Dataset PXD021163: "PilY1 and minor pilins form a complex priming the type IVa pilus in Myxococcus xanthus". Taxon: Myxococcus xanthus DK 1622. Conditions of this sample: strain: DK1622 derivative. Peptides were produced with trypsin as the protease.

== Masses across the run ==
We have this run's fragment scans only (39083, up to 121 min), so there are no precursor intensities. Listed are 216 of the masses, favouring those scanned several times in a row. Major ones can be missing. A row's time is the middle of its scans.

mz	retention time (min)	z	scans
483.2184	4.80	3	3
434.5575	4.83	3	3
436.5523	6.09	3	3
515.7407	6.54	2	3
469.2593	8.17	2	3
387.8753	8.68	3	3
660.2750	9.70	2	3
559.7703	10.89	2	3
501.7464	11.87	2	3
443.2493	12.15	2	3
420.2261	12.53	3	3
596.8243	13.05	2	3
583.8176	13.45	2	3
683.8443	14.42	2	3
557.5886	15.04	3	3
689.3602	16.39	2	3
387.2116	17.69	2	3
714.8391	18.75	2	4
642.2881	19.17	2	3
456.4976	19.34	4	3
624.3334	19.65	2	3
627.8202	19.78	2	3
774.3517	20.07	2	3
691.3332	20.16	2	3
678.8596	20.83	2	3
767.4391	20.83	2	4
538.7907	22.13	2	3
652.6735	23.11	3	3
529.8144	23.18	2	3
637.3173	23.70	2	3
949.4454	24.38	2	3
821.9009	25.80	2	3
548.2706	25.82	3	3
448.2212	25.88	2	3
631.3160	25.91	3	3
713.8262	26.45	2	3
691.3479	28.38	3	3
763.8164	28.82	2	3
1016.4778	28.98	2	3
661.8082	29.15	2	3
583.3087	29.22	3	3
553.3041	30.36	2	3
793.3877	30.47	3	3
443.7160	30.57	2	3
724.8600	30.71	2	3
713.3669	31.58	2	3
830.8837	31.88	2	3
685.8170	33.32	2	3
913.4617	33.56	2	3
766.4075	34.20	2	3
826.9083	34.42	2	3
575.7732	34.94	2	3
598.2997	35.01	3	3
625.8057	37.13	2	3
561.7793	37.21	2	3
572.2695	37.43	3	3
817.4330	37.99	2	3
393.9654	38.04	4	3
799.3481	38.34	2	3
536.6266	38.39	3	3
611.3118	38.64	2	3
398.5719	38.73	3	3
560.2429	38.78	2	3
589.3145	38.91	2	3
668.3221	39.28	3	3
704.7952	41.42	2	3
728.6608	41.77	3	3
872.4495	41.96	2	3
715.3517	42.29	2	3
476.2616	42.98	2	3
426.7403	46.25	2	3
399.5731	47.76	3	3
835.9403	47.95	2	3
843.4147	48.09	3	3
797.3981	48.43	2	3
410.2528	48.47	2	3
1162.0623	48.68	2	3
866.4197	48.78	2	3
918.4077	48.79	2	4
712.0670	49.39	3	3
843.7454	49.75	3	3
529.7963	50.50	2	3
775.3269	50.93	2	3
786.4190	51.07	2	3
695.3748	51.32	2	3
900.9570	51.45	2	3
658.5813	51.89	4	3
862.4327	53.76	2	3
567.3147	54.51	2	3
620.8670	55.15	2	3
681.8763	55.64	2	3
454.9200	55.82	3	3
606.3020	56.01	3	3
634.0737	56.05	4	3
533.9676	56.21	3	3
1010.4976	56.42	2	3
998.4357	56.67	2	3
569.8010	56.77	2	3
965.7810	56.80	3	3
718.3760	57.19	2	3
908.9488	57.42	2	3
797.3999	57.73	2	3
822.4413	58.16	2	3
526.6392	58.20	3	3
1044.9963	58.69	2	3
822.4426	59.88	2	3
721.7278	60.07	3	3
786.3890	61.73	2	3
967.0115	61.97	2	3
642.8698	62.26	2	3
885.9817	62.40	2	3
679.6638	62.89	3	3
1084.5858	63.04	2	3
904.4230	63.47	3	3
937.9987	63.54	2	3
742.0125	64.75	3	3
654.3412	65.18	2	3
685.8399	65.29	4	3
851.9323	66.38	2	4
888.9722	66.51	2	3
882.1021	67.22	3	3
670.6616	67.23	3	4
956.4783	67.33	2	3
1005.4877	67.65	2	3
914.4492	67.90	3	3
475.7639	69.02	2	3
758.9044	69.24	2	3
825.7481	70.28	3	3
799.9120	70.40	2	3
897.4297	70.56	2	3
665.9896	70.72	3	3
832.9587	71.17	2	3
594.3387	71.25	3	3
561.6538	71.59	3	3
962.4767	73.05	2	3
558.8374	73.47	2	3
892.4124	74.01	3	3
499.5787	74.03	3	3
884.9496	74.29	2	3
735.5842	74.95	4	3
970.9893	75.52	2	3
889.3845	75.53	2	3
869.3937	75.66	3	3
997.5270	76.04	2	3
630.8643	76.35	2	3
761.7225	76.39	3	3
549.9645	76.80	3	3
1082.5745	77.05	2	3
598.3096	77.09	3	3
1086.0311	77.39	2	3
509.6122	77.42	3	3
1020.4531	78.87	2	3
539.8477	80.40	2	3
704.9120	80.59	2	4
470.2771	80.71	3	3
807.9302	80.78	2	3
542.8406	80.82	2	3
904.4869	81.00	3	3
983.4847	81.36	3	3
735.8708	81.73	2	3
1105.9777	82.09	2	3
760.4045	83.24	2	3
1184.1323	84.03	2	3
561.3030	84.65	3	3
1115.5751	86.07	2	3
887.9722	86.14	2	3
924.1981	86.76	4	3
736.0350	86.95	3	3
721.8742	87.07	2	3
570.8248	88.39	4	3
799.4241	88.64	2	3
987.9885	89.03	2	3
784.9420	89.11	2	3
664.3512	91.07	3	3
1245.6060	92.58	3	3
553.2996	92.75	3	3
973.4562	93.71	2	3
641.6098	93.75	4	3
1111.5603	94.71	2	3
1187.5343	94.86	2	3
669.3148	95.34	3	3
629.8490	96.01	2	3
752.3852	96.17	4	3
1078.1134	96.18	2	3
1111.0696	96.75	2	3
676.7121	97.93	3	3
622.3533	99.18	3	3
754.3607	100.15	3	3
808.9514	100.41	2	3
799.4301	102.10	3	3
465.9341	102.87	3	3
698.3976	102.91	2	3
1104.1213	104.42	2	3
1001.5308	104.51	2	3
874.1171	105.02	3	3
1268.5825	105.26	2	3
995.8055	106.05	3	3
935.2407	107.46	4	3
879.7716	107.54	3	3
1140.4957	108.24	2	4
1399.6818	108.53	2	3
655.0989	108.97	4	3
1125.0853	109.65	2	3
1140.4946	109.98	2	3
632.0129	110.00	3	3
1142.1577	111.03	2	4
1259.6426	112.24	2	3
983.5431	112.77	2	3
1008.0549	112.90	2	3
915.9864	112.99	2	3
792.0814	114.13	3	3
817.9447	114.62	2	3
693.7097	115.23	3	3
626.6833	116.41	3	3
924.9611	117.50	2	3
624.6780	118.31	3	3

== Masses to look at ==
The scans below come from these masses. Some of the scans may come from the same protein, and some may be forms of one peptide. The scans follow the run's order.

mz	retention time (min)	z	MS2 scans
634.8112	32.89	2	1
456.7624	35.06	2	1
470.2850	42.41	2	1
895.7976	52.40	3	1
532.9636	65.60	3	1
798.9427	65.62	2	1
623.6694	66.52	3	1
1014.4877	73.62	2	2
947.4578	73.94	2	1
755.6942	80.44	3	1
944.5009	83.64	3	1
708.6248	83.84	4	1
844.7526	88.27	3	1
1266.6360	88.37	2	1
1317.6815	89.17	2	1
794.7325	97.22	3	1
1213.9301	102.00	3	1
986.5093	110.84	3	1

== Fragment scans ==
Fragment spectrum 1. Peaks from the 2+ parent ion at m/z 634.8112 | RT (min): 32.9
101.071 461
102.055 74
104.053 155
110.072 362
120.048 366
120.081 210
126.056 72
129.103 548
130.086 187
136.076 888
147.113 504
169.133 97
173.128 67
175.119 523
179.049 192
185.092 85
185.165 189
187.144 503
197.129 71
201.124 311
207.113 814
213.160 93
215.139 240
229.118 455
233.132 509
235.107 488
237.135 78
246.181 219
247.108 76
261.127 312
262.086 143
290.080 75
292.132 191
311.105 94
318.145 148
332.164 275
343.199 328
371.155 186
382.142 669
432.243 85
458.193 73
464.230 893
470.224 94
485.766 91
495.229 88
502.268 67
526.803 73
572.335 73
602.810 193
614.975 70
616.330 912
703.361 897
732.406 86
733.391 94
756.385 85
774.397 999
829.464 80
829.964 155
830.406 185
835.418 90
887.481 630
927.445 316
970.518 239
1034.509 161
Assigned peaks:
  102.055 E immonium
  104.053 M immonium
  129.103 y1-18
  130.086 y1-17
  136.076 Y immonium
  147.113 y1
  185.092 internal-SP
  201.124 internal-EV-28
  207.113 a2
  229.118 internal-EV
  233.132 internal-M[Oxidation]L-28
  235.107 b2
  246.181 y2
  261.127 internal-M[Oxidation]L
  311.105 internal-YM[Oxidation]
  318.145 b3-64
  332.164 internal-M[Oxidation]LA
  371.155 internal-PSGE
  382.142 b3
  432.243 y4
  470.224 internal-PSGEV
  495.229 b4
  502.268 b5-64
  602.810 parent-64(2+)
  616.330 y6
  703.361 y7
  756.385 y8-18
  774.397 y8
  830.406 b9-64
  887.481 y9
  970.518 y10-64
  1034.509 y10
Top candidate: AYM[Oxidation]LASPSGEVK
Confidence: near certain, 99%
From: Lipoprotein (MXAN_6660, Q1CXU6)

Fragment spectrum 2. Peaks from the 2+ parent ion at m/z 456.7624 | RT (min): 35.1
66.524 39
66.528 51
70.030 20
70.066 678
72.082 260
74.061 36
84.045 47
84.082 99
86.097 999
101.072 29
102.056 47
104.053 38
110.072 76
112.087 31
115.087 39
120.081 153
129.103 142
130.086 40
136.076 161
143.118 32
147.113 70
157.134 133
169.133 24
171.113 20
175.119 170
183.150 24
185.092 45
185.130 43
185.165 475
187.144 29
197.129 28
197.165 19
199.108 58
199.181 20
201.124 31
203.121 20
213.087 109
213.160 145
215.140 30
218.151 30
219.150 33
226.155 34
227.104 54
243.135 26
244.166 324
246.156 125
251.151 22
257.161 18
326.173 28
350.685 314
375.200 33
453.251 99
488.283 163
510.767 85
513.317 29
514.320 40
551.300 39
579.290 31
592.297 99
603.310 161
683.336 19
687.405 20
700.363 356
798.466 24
Assigned peaks:
  70.066 P immonium
  72.082 V immonium
  84.045 E-18 immonium
  86.097 L/I immonium
  102.056 E immonium
  112.087 R-17 immonium
  169.133 internal-VP-28
  175.119 y1
  185.092 internal-PD-28
  185.165 a2
  197.129 internal-VP
  213.087 internal-PD
  213.160 b2
  215.140 internal-LE-28
  243.135 internal-LE
  246.156 y2
  326.173 internal-PDL
  350.685 y6(2+)
  375.200 y3
  488.283 y4
  603.310 y5
  683.336 y6-17
  700.363 y6
Top candidate: IVPDLEAR
Confidence: near certain, 99%
From: Peptidase, M20 (Glutamate carboxypeptidase) family (MXAN_6011, Q1CZM7)

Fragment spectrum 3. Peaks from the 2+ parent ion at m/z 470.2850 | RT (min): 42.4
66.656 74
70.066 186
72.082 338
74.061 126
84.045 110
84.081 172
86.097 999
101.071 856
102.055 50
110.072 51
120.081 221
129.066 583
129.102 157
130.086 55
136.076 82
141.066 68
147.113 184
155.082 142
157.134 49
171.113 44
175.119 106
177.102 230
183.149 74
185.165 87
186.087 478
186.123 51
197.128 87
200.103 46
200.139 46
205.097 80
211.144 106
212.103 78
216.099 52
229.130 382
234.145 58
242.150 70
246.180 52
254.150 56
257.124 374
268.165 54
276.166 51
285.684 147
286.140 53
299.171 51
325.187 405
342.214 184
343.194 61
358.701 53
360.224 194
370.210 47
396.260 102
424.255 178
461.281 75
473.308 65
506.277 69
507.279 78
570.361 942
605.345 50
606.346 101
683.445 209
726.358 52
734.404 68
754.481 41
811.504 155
Assigned peaks:
  70.066 P immonium
  72.082 V immonium
  84.081 K-17 immonium
  86.097 L/I immonium
  101.071 a2
  129.066 b2
  129.102 y1-18
  130.086 y1-17
  147.113 y1
  183.149 internal-LP-28
  186.087 b3
  200.103 internal-AGA
  211.144 internal-LP
  229.130 a4
  242.150 internal-GAL
  246.180 y2
  257.124 b4
  285.684 y5(2+)
  325.187 internal-PLN
  342.214 y3-18
  343.194 y3-17
  360.224 y3
  370.210 b5
  424.255 internal-PLNV
  461.281 parent-18(2+)
  473.308 y4
  570.361 y5
  683.445 y6
  754.481 y7
  811.504 y8
Top candidate: GAGALPLNVK
Confidence: near certain, 99%
From: Peptidase, M20 (Glutamate carboxypeptidase) family (MXAN_6011, Q1CZM7)

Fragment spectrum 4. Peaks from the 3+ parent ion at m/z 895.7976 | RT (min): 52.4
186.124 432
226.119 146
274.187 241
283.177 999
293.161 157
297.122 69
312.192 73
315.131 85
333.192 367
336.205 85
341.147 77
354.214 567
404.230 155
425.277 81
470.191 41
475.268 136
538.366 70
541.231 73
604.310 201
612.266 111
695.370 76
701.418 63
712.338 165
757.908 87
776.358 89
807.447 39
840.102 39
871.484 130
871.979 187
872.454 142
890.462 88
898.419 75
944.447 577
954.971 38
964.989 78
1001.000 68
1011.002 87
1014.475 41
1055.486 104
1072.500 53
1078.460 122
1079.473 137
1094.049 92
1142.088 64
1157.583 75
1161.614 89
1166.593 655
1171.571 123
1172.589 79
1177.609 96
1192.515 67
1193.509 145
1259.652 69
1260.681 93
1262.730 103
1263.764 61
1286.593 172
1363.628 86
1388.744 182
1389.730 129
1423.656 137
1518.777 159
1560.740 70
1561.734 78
Assigned peaks:
  186.124 internal-GK
  226.119 b3
  283.177 internal-PGK
  312.192 internal-PTL
  333.192 y2
  336.205 b4-18
  341.147 internal-PAGD
  354.214 b4
  404.230 y3
  425.277 internal-PTLL
  470.191 internal-PAGDE
  475.268 y4
  541.231 internal-PAGDEA
  604.310 y5
  712.338 y13(2+)
  757.908 b14(2+)
  776.358 y7
  807.447 b15(2+)
  871.484 b16(2+)
  871.979 b16(2+) isotope
  944.447 y9
  1011.002 y18(2+)
  1055.486 y10-17
  1072.500 y10
  1157.583 y21-18(2+)
  1166.593 y21(2+)
  1171.571 y11
  1262.730 b12
  1286.593 y12
  1423.656 y13
  1560.740 y14
  1561.734 y14 isotope
Top candidate: APGKPTLLLYAHHDVQPAGDEAAWK
Confidence: near certain, 99%
From: Peptidase, M20 (Glutamate carboxypeptidase) family (MXAN_6011, Q1CZM7)

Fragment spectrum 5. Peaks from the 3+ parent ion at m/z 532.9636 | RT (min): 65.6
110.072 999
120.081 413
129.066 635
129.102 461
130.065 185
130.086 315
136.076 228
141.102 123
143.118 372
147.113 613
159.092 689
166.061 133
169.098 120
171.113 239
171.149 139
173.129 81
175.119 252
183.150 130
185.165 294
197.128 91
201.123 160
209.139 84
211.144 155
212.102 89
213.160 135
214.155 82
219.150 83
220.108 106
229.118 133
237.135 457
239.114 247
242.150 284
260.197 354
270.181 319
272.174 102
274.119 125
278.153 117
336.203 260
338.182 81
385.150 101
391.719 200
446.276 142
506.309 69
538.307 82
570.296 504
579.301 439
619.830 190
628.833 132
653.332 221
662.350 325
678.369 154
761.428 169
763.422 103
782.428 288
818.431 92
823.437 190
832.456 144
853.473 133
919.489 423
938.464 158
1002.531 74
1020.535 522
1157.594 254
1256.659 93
Assigned peaks:
  110.072 H immonium
  129.066 b2
  129.102 y1-18
  130.086 y1-17
  143.118 internal-GI-28
  147.113 y1
  159.092 W immonium
  171.113 internal-GI
  185.165 internal-IV-28
  201.123 internal-VE-28
  209.139 internal-VH-28
  213.160 internal-IV
  214.155 a3
  229.118 internal-VE
  237.135 internal-VH
  239.114 internal-HT
  242.150 b3
  260.197 y2
  270.181 internal-GIV
  274.119 internal-SW
  336.203 internal-VVH
  338.182 internal-VHT
  446.276 y3
  570.296 y10-18(2+)
  579.301 y10(2+)
  619.830 y11-18(2+)
  628.833 y11(2+)
  662.350 y5
  678.369 y12(2+)
  763.422 y14(2+)
  832.456 y7
  919.489 y8
  1002.531 y9-18
  1020.535 y9
  1157.594 y10
  1256.659 y11
Top candidate: AGIVVHTSAVESWLK
Confidence: near certain, 99%
From: Peptidase, M20 (Glutamate carboxypeptidase) family (MXAN_6011, Q1CZM7)

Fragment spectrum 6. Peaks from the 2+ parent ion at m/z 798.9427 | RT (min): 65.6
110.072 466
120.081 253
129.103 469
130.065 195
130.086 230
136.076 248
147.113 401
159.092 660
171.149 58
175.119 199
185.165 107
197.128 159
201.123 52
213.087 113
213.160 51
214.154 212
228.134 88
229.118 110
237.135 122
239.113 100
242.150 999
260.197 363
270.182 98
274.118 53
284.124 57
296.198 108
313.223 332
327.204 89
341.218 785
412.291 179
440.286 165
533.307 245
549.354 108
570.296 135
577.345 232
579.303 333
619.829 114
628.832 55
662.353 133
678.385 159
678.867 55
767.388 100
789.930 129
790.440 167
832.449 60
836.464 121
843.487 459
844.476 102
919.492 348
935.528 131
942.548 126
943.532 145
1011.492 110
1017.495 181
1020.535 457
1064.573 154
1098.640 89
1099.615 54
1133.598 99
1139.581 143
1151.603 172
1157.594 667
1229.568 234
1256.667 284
The same neutral mass as scan 5, in a different charge state and at about the same time. The peaks in common include scan 5's y5, y7, y8, y9, y10, y10(2+), y11 and y11(2+).
Assigned peaks:
  110.072 H immonium
  129.103 y1-18
  130.086 y1-17
  147.113 y1
  159.092 W immonium
  185.165 internal-IV-28
  201.123 internal-VE-28
  213.160 internal-IV
  214.154 a3
  229.118 internal-VE
  237.135 internal-VH
  239.113 internal-HT
  242.150 b3
  260.197 y2
  270.182 internal-GIV
  274.118 internal-SW
  313.223 a4
  341.218 b4
  412.291 a5
  440.286 b5
  533.307 y4
  549.354 a6
  570.296 y10-18(2+)
  577.345 b6
  579.303 y10(2+)
  619.829 y11-18(2+)
  628.832 y11(2+)
  662.353 y5
  789.930 parent-18(2+)
  832.449 y7
  836.464 b9
  919.492 y8
  935.528 b10
  1020.535 y9
  1064.573 b11
  1133.598 b12-18
  1139.581 y10-18
  1151.603 b12
  1157.594 y10
  1256.667 y11
Top candidate: AGIVVHTSAVESWLK
Confidence: near certain, 99%
From: Peptidase, M20 (Glutamate carboxypeptidase) family (MXAN_6011, Q1CZM7)

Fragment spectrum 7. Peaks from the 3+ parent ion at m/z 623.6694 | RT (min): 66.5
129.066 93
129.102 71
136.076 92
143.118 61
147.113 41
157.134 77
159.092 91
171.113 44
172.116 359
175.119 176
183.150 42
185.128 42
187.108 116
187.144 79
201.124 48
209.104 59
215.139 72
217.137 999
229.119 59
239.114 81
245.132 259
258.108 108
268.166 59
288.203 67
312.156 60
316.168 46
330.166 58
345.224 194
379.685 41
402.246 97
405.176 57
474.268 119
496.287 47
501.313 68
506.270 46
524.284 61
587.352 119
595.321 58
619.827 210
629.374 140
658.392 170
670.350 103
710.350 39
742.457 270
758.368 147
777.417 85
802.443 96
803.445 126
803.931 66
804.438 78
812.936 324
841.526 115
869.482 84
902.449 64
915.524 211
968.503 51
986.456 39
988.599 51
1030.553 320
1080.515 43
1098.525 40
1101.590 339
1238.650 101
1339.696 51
Assigned peaks:
  143.118 internal-GI-28
  157.134 internal-LA-28
  171.113 internal-GI
  175.119 y1
  185.128 internal-LA
  187.144 internal-TL-28
  201.124 internal-SI
  209.104 internal-HA
  215.139 internal-TL
  217.137 a2
  239.114 internal-TH
  245.132 b2
  288.203 y2
  316.168 b3
  345.224 y3
  474.268 y4
  587.352 y5
  619.827 y12(2+)
  658.392 y6
  670.350 y13(2+)
  777.417 y15(2+)
  803.931 y16-18(2+)
  804.438 y16-18(2+) isotope
  812.936 y16(2+)
  869.482 y17(2+)
  915.524 y9
  1030.553 y10
  1080.515 b11-18
  1098.525 b11
  1101.590 y11
  1238.650 y12
  1339.696 y13
Top candidate: MLATLTHADGSIAIEGIR
Confidence: near certain, 99%
From: Peptidase, M20 (Glutamate carboxypeptidase) family (MXAN_6011, Q1CZM7)

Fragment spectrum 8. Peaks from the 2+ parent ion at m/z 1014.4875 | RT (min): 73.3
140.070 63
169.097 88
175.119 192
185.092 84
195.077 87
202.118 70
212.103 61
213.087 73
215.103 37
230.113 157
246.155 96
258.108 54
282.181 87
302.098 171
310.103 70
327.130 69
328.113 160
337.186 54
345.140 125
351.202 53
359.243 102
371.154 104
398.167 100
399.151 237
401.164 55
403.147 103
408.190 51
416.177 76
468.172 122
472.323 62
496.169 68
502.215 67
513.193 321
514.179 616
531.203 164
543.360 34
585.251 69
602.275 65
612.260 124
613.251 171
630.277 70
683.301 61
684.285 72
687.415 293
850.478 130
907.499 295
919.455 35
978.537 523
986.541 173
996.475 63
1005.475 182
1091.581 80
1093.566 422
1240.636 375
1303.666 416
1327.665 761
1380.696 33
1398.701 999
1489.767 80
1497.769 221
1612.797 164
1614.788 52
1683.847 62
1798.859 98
Assigned peaks:
  175.119 y1
  202.118 a2
  212.103 b2-18
  213.087 b2-17
  215.103 internal-DV
  230.113 b2
  246.155 y2
  302.098 internal-DAD
  327.130 b3-18
  328.113 b3-17
  345.140 b3
  359.243 y3
  398.167 b4-18
  399.151 b4-17
  401.164 internal-DADV
  403.147 internal-TDAD
  416.177 b4
  472.323 y4
  513.193 b5-18
  514.179 b5-17
  531.203 b5
  543.360 y5
  602.275 a6
  612.260 b6-18
  613.251 b6-17
  630.277 b6
  683.301 b7-18
  684.285 b7-17
  687.415 y7
  850.478 y8
  907.499 y9
  978.537 y10
  1005.475 parent-18(2+)
  1093.566 y11
  1240.636 y12
  1327.665 y13
  1380.696 y14-18
  1398.701 y14
  1497.769 y15
  1612.797 y16
  1683.847 y17
  1798.859 y18
Top candidate: QTDADVASFDAGYGSALLAR
Confidence: near certain, 99%
From: 1,4-dihydroxy-2-naphthoyl-CoA synthase (menB, Q1D7L6)

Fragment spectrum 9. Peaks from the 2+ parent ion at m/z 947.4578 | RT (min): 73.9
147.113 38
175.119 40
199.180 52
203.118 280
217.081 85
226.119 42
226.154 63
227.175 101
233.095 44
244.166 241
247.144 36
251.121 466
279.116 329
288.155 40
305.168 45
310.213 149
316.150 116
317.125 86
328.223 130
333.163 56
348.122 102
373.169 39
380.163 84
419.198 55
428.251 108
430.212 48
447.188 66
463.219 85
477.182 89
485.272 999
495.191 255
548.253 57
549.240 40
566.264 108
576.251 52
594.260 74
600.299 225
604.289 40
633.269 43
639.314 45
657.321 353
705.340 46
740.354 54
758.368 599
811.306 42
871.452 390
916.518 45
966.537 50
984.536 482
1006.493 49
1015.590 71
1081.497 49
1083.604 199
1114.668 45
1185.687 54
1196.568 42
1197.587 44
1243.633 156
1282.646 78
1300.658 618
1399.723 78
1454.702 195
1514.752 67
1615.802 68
Assigned peaks:
  147.113 y1
  199.180 internal-LI-28
  217.081 internal-TD
  226.154 y2-18
  227.175 internal-LI
  233.095 internal-MT
  244.166 y2
  251.121 a2
  279.116 b2
  310.213 internal-LIT-18
  316.150 internal-TDV
  317.125 internal-VGC[Carbamidomethyl]
  328.223 internal-LIT
  348.122 internal-MTD
  373.169 internal-TDVG
  380.163 b3
  428.251 y4
  430.212 internal-GC[Carbamidomethyl]VL
  447.188 internal-MTDV
  477.182 b4-18
  485.272 y5
  495.191 b4
  566.264 a5
  576.251 b5-18
  594.260 b5
  600.299 y6
  633.269 b6-18
  639.314 y7-18
  657.321 y7
  740.354 y8-18
  758.368 y8
  811.306 b7
  871.452 y9
  984.536 y10
  1083.604 y11
  1243.633 y12
  1282.646 y13-18
  1300.658 y13
  1399.723 y14
  1514.752 y15
  1615.802 y16
Top candidate: FMTDVGC[Carbamidomethyl]VLITGN[Deamidated]GPSPK
Confidence: near certain, 99%
From: 1,4-dihydroxy-2-naphthoyl-CoA synthase (menB, Q1D7L6)

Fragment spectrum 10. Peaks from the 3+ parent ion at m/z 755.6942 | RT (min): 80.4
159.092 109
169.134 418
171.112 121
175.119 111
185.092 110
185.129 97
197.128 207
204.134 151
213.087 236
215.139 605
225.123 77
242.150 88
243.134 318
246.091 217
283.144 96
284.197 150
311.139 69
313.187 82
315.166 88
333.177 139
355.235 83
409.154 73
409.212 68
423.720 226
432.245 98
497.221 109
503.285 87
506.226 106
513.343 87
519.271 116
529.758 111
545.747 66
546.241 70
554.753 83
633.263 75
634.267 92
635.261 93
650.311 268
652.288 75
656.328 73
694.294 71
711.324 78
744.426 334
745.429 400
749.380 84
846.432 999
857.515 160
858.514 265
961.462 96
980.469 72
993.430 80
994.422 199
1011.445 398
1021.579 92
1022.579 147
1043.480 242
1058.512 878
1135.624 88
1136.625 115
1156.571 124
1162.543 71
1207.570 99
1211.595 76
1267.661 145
Assigned peaks:
  159.092 W immonium
  169.134 internal-PV-28
  171.112 internal-AV
  175.119 y1
  185.092 internal-PD-28
  185.129 internal-AL
  197.128 internal-PV
  213.087 internal-PD
  423.720 y7(2+)
  497.221 b10-18(2+)
  506.226 b10(2+)
  519.271 y4
  529.758 y9(2+)
  545.747 b11-18(2+)
  546.241 b11-17(2+)
  554.753 b11(2+)
  650.311 y5
  656.328 y12(2+)
  694.294 b7-17
  711.324 b7
  749.380 y6
  846.432 y7
  961.462 y8
  993.430 b10-18
  994.422 b10-17
  1011.445 b10
  1058.512 y9
  1207.570 b12
Top candidate: QAVHSGMWGGPVPDPVMALC[Carbamidomethyl]R
Confidence: near certain, 99%
From: Peptidase, M20 (Glutamate carboxypeptidase) family (MXAN_6011, Q1CZM7)
Another precursor seems to contribute: EIMNYIGALAVEGK/2 at m/z 754.39, with y2 204.134, b2 243.134, y3 333.177, y4 432.245, y5 503.285, y8 744.426, y9 857.515

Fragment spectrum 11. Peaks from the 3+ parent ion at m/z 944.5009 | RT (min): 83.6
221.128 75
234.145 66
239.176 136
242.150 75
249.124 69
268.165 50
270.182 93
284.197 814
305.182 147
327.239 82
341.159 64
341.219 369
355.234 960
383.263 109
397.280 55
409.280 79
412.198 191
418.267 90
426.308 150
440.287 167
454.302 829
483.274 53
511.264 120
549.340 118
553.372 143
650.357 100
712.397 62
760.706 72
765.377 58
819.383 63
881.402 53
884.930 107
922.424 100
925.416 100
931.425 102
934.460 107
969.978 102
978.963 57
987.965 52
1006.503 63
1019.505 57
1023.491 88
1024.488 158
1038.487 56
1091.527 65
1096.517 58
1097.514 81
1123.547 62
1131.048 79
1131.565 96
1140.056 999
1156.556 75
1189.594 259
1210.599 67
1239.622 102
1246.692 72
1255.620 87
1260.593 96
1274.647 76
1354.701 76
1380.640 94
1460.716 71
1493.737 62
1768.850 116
Assigned peaks:
  234.145 y2
  270.182 internal-AVV
  284.197 b3
  305.182 y3
  327.239 a4
  341.159 internal-PGW
  355.234 b4
  383.263 internal-VIAV
  412.198 internal-PGWA
  418.267 y4
  426.308 a5
  454.302 b5
  511.264 internal-PGWAV
  553.372 b6
  650.357 y6
  765.377 y7
  819.383 y15-17(2+)
  884.930 y17(2+)
  925.416 y8
  934.460 y18(2+)
  969.978 y19(2+)
  1024.488 y9
  1091.527 y21(2+)
  1123.547 y10
  1131.048 y22-18(2+)
  1140.056 y22(2+)
  1189.594 y23(2+)
  1260.593 y11
  1274.647 y25(2+)
  1460.716 y13
  1768.850 y17
Top candidate: AVIAVVPGWAVGGGHSLHVVC[Carbamidomethyl]DMTIASK
Confidence: very likely, 90%
From: 1,4-dihydroxy-2-naphthoyl-CoA synthase (menB, Q1D7L6)

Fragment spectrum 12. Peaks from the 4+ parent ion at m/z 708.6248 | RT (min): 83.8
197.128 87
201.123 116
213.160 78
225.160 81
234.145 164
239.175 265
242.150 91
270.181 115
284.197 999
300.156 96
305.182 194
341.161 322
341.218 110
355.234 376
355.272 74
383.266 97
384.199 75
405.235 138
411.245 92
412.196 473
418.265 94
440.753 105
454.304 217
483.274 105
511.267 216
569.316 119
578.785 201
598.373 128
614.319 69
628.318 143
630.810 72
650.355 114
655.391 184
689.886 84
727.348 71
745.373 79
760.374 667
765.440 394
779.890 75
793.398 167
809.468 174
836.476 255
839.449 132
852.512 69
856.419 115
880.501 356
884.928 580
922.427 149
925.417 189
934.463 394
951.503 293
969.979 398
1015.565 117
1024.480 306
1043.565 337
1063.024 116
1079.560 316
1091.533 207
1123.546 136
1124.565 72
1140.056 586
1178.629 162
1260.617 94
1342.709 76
Same neutral mass as scan 11, in a different charge state and at about the same time. Recurring here: scan 11's y9, y10, y11, y17(2+), y18(2+), y19(2+), y21(2+) and y22(2+).
Assigned peaks:
  197.128 internal-VP
  201.123 y4-17(2+)
  213.160 internal-VI
  234.145 y2
  270.181 internal-AVV
  284.197 b3
  305.182 y3
  341.161 internal-PGW
  355.234 b4
  383.266 internal-VIAV
  412.196 internal-PGWA
  418.265 y4
  454.304 b5
  511.267 internal-PGWAV
  630.810 y11(2+)
  650.355 y6
  760.374 y22(3+)
  793.398 y23(3+)
  856.419 y16(2+)
  884.928 y17(2+)
  925.417 y8
  934.463 y18(2+)
  969.979 y19(2+)
  1024.480 y9
  1063.024 y20(2+)
  1091.533 y21(2+)
  1123.546 y10
  1140.056 y22(2+)
  1260.617 y11
Top candidate: AVIAVVPGWAVGGGHSLHVVC[Carbamidomethyl]DMTIASK
Confidence: near certain, 99%
From: 1,4-dihydroxy-2-naphthoyl-CoA synthase (menB, Q1D7L6)

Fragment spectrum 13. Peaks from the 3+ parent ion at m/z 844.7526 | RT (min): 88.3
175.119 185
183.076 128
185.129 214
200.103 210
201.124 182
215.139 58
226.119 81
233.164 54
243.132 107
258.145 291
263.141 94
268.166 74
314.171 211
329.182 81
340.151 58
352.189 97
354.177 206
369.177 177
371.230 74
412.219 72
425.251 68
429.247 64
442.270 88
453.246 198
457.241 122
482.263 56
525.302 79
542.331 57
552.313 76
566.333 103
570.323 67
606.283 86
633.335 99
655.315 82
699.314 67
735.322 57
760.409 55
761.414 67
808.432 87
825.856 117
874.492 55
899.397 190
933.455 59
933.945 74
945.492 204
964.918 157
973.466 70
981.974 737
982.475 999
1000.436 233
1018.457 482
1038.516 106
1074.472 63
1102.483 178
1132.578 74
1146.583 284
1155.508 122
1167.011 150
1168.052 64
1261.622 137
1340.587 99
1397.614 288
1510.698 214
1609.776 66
Assigned peaks:
  175.119 y1
  183.076 b2-17
  200.103 b2
  226.119 internal-PGA
  258.145 internal-SGL
  268.166 internal-LPG
  354.177 internal-PGAQ
  371.230 internal-SGLL
  429.247 a5
  453.246 internal-PGAQV
  457.241 b5
  542.331 a6
  552.313 b6-18
  566.333 internal-PGAQVL
  570.323 b6
  606.283 y4
  699.314 y12(2+)
  735.322 y5
  933.455 y17(2+)
  973.466 y18-17(2+)
  981.974 y18(2+)
  982.475 y18(2+) isotope
  1000.436 y7-18
  1018.457 y7
  1038.516 y19(2+)
  1155.508 y8
  1340.587 y11
  1397.614 y12
  1510.698 y13
  1609.776 y14
Top candidate: AQSGLLPGAQVLGGGAHPWEMNWR
Confidence: very likely, 90%
From: Peptidase, M20 (Glutamate carboxypeptidase) family (MXAN_6011, Q1CZM7)

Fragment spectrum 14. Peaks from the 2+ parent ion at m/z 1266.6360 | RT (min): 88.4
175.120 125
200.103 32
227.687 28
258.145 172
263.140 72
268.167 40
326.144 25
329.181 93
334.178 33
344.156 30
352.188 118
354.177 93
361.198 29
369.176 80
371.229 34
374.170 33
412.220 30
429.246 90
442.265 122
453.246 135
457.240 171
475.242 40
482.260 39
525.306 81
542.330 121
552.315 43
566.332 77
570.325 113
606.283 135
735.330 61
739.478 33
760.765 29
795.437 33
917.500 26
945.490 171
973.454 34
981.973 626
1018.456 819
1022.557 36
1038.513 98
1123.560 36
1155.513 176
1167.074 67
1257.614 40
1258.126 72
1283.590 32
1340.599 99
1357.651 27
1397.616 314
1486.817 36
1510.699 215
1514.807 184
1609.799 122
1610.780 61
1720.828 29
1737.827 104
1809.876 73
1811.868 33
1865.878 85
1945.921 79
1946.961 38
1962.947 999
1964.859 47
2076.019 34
The same neutral mass as scan 13, in a different charge state and at about the same time. Shared peaks include that scan's y5, y7, y8, y11, y12, y13, y18(2+) and y19(2+).
Assigned peaks:
  175.120 y1
  200.103 b2
  258.145 internal-SGL
  268.167 internal-LPG
  326.144 b4-18
  344.156 b4
  354.177 internal-PGAQ
  361.198 y2
  371.229 internal-SGLL
  429.246 a5
  453.246 internal-PGAQV
  457.240 b5
  475.242 y3
  542.330 a6
  552.315 b6-18
  566.332 internal-PGAQVL
  570.325 b6
  606.283 y4
  735.330 y5
  795.437 b9
  973.454 y18-17(2+)
  981.973 y18(2+)
  1018.456 y7
  1022.557 b11
  1038.513 y19(2+)
  1123.560 y21(2+)
  1155.513 y8
  1167.074 y22(2+)
  1257.614 parent-18(2+)
  1258.126 parent-17(2+)
  1340.599 y11
  1397.616 y12
  1486.817 a17
  1510.699 y13
  1514.807 b17
  1737.827 y15
  1865.878 y17
  1945.921 y18-17
  1962.947 y18
  2076.019 y19
Top candidate: AQSGLLPGAQVLGGGAHPWEMNWR
Confidence: near certain, 99%
From: Peptidase, M20 (Glutamate carboxypeptidase) family (MXAN_6011, Q1CZM7)

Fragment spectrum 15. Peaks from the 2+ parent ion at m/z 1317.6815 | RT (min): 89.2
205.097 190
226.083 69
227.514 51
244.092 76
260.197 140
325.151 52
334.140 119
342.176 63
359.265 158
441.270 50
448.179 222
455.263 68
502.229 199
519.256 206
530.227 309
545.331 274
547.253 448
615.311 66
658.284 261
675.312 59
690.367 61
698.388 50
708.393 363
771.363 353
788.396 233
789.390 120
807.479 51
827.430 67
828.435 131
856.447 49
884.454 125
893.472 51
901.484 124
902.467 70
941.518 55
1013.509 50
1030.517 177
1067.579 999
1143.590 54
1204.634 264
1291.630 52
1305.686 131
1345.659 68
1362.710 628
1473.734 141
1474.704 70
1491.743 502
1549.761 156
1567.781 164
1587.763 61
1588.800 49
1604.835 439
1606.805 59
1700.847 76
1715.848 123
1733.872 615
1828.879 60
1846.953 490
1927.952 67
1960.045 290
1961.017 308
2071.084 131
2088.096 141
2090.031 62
Assigned peaks:
  205.097 b2
  226.083 internal-EN-18
  244.092 internal-EN
  260.197 y2
  334.140 b3
  342.176 internal-NVQ
  359.265 y3
  448.179 b4
  455.263 internal-NVQL
  519.256 a5
  530.227 b5-17
  545.331 y5
  547.253 b5
  658.284 b6-17
  675.312 b6
  708.393 y6
  771.363 b7-17
  788.396 b7
  884.454 b8-17
  901.484 b8
  1013.509 b9-17
  1030.517 b9
  1067.579 y9
  1143.590 b10
  1204.634 y10
  1305.686 y11
  1345.659 y12-17
  1362.710 y12
  1473.734 y13-18
  1474.704 y13-17
  1491.743 y13
  1549.761 b14-18
  1567.781 b14
  1604.835 y14
  1715.848 y15-18
  1733.872 y15
  1846.953 y16
  1960.045 y17
  2071.084 y18-17
  2088.096 y18
  2090.031 b18
Top candidate: GFENVQLLEIEGTHPYVYGEVLK
Confidence: near certain, 99%
From: Peptidase, M20 (Glutamate carboxypeptidase) family (MXAN_6011, Q1CZM7)

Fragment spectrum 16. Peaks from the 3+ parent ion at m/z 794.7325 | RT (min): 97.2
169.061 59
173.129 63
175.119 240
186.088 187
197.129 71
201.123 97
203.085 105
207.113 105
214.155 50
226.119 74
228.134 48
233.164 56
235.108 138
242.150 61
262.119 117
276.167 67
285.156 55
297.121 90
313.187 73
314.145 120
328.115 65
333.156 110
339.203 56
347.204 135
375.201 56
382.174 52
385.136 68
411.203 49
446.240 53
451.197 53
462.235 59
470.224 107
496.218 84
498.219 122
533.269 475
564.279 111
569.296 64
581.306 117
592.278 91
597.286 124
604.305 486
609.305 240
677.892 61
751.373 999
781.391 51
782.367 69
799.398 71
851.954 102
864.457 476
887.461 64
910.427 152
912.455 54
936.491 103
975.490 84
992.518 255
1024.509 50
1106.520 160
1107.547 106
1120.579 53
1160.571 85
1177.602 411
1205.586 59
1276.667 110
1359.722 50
Assigned peaks:
  175.119 y1
  186.088 internal-GQ
  207.113 a2
  214.155 internal-QL-28
  228.134 internal-NL
  235.108 b2
  242.150 internal-QL
  262.119 internal-FN
  276.167 y2
  285.156 internal-VGQ
  314.145 internal-GQQ
  328.115 internal-PDD
  333.156 internal-AFN
  347.204 y3
  375.201 internal-FNL
  382.174 b3
  385.136 internal-PDDG
  446.240 internal-AFNL
  496.218 b4
  498.219 internal-PDDGL
  533.269 y5
  581.306 a5
  592.278 b5-17
  597.286 internal-PDDGLV
  604.305 y6
  609.305 b5
  751.373 y7
  864.457 y8
  975.490 y9-17
  992.518 y9
  1106.520 b10
  1120.579 y10
  1160.571 y11-17
  1177.602 y11
  1205.586 b11
  1276.667 y12
Top candidate: YAFNLPDDGLVGQQLFAGEATR
Confidence: near certain, 99%
From: 1,4-dihydroxy-2-naphthoyl-CoA synthase (menB, Q1D7L6)

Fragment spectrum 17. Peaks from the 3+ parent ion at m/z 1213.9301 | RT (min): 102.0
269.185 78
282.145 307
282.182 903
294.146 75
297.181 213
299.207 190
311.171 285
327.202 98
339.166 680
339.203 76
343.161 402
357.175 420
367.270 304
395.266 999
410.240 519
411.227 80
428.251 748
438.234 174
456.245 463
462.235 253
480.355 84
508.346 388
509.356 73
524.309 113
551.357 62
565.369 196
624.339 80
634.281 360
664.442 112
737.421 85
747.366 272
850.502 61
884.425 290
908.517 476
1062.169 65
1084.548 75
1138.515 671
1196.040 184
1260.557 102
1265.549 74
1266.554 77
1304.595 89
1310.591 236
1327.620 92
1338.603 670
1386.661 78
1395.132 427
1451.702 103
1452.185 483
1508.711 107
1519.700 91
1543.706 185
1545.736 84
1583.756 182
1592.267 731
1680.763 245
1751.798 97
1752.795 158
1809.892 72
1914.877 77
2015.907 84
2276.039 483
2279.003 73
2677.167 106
Assigned peaks:
  282.145 b3-18
  282.182 internal-PAL
  311.171 internal-GGVP
  327.202 internal-LGGV
  339.166 b4-18
  357.175 b4
  395.266 internal-PALL
  428.251 a5
  438.234 b5-18
  456.245 b5
  462.235 y3
  508.346 internal-PALLI
  565.369 internal-PALLIG
  624.339 b7
  634.281 y5
  737.421 b8
  747.366 y6
  850.502 b9
  884.425 y7
  1084.548 y9
  1138.515 y19(2+)
  1196.040 y20(2+)
  1260.557 y21(2+)
  1310.591 y11-17
  1327.620 y11
  1338.603 y23(2+)
  1395.132 y24(2+)
  1451.702 y25(2+)
  1543.706 y13
  1583.756 y28-17(2+)
  1592.267 y28(2+)
  1680.763 y14
  1751.798 y15
  1752.795 y15 isotope
  1914.877 y16
  2015.907 y17
  2276.039 y19
Top candidate: ELGGVPALLIGVEDPYTYAHSENESLHLGDWEK at M+1
Confidence: near certain, 99%
From: Peptidase, M20 (Glutamate carboxypeptidase) family (MXAN_6011, Q1CZM7)

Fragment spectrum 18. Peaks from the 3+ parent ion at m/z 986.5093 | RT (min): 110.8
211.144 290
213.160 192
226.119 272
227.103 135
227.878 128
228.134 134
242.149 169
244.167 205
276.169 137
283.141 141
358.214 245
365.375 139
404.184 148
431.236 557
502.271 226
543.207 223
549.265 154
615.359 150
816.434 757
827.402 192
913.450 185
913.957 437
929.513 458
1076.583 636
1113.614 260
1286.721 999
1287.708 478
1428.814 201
Assigned peaks: -
Top candidate: none found

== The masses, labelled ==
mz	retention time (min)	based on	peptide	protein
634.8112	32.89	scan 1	AYM[Oxidation]LASPSGEVK	Lipoprotein (Q1CXU6)
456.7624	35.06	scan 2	IVPDLEAR	Peptidase, M20 (Glutamate carboxypeptidase) family (Q1CZM7)
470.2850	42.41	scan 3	GAGALPLNVK	Peptidase, M20 (Glutamate carboxypeptidase) family (Q1CZM7)
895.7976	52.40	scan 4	APGKPTLLLYAHHDVQPAGDEAAWK	Peptidase, M20 (Glutamate carboxypeptidase) family (Q1CZM7)
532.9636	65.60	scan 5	AGIVVHTSAVESWLK	Peptidase, M20 (Glutamate carboxypeptidase) family (Q1CZM7)
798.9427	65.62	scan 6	AGIVVHTSAVESWLK	Peptidase, M20 (Glutamate carboxypeptidase) family (Q1CZM7)
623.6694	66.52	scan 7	MLATLTHADGSIAIEGIR	Peptidase, M20 (Glutamate carboxypeptidase) family (Q1CZM7)
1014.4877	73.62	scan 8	QTDADVASFDAGYGSALLAR	menB
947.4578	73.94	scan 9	FMTDVGC[Carbamidomethyl]VLITGN[Deamidated]GPSPK	menB
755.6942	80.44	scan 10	QAVHSGMWGGPVPDPVMALC[Carbamidomethyl]R	Peptidase, M20 (Glutamate carboxypeptidase) family (Q1CZM7)
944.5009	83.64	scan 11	AVIAVVPGWAVGGGHSLHVVC[Carbamidomethyl]DMTIASK	menB
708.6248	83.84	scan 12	AVIAVVPGWAVGGGHSLHVVC[Carbamidomethyl]DMTIASK	menB
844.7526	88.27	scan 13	AQSGLLPGAQVLGGGAHPWEMNWR	Peptidase, M20 (Glutamate carboxypeptidase) family (Q1CZM7)
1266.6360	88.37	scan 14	AQSGLLPGAQVLGGGAHPWEMNWR	Peptidase, M20 (Glutamate carboxypeptidase) family (Q1CZM7)
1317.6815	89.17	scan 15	GFENVQLLEIEGTHPYVYGEVLK	Peptidase, M20 (Glutamate carboxypeptidase) family (Q1CZM7)
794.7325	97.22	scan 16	YAFNLPDDGLVGQQLFAGEATR	menB
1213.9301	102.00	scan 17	ELGGVPALLIGVEDPYTYAHSENESLHLGDWEK at M+1	Peptidase, M20 (Glutamate carboxypeptidase) family (Q1CZM7)
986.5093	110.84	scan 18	unknown	-

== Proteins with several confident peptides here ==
- Scans 2, 3, 4, 5, 6, 7, 10, 13, 14, 15 and 17: 9 peptides of Peptidase, M20 (Glutamate carboxypeptidase) family (MXAN_6011, Q1CZM7). These scans cover residues 57-104, 127-151, 215-253, 279-302, 335-342 and 415-447 of its 468 residues.
- Scans 8, 9, 11, 12 and 16: 4 peptides of 1,4-dihydroxy-2-naphthoyl-CoA synthase (menB, Q1D7L6). These scans cover residues 63-80, 132-159, 166-185 and 246-267 of its 297 residues.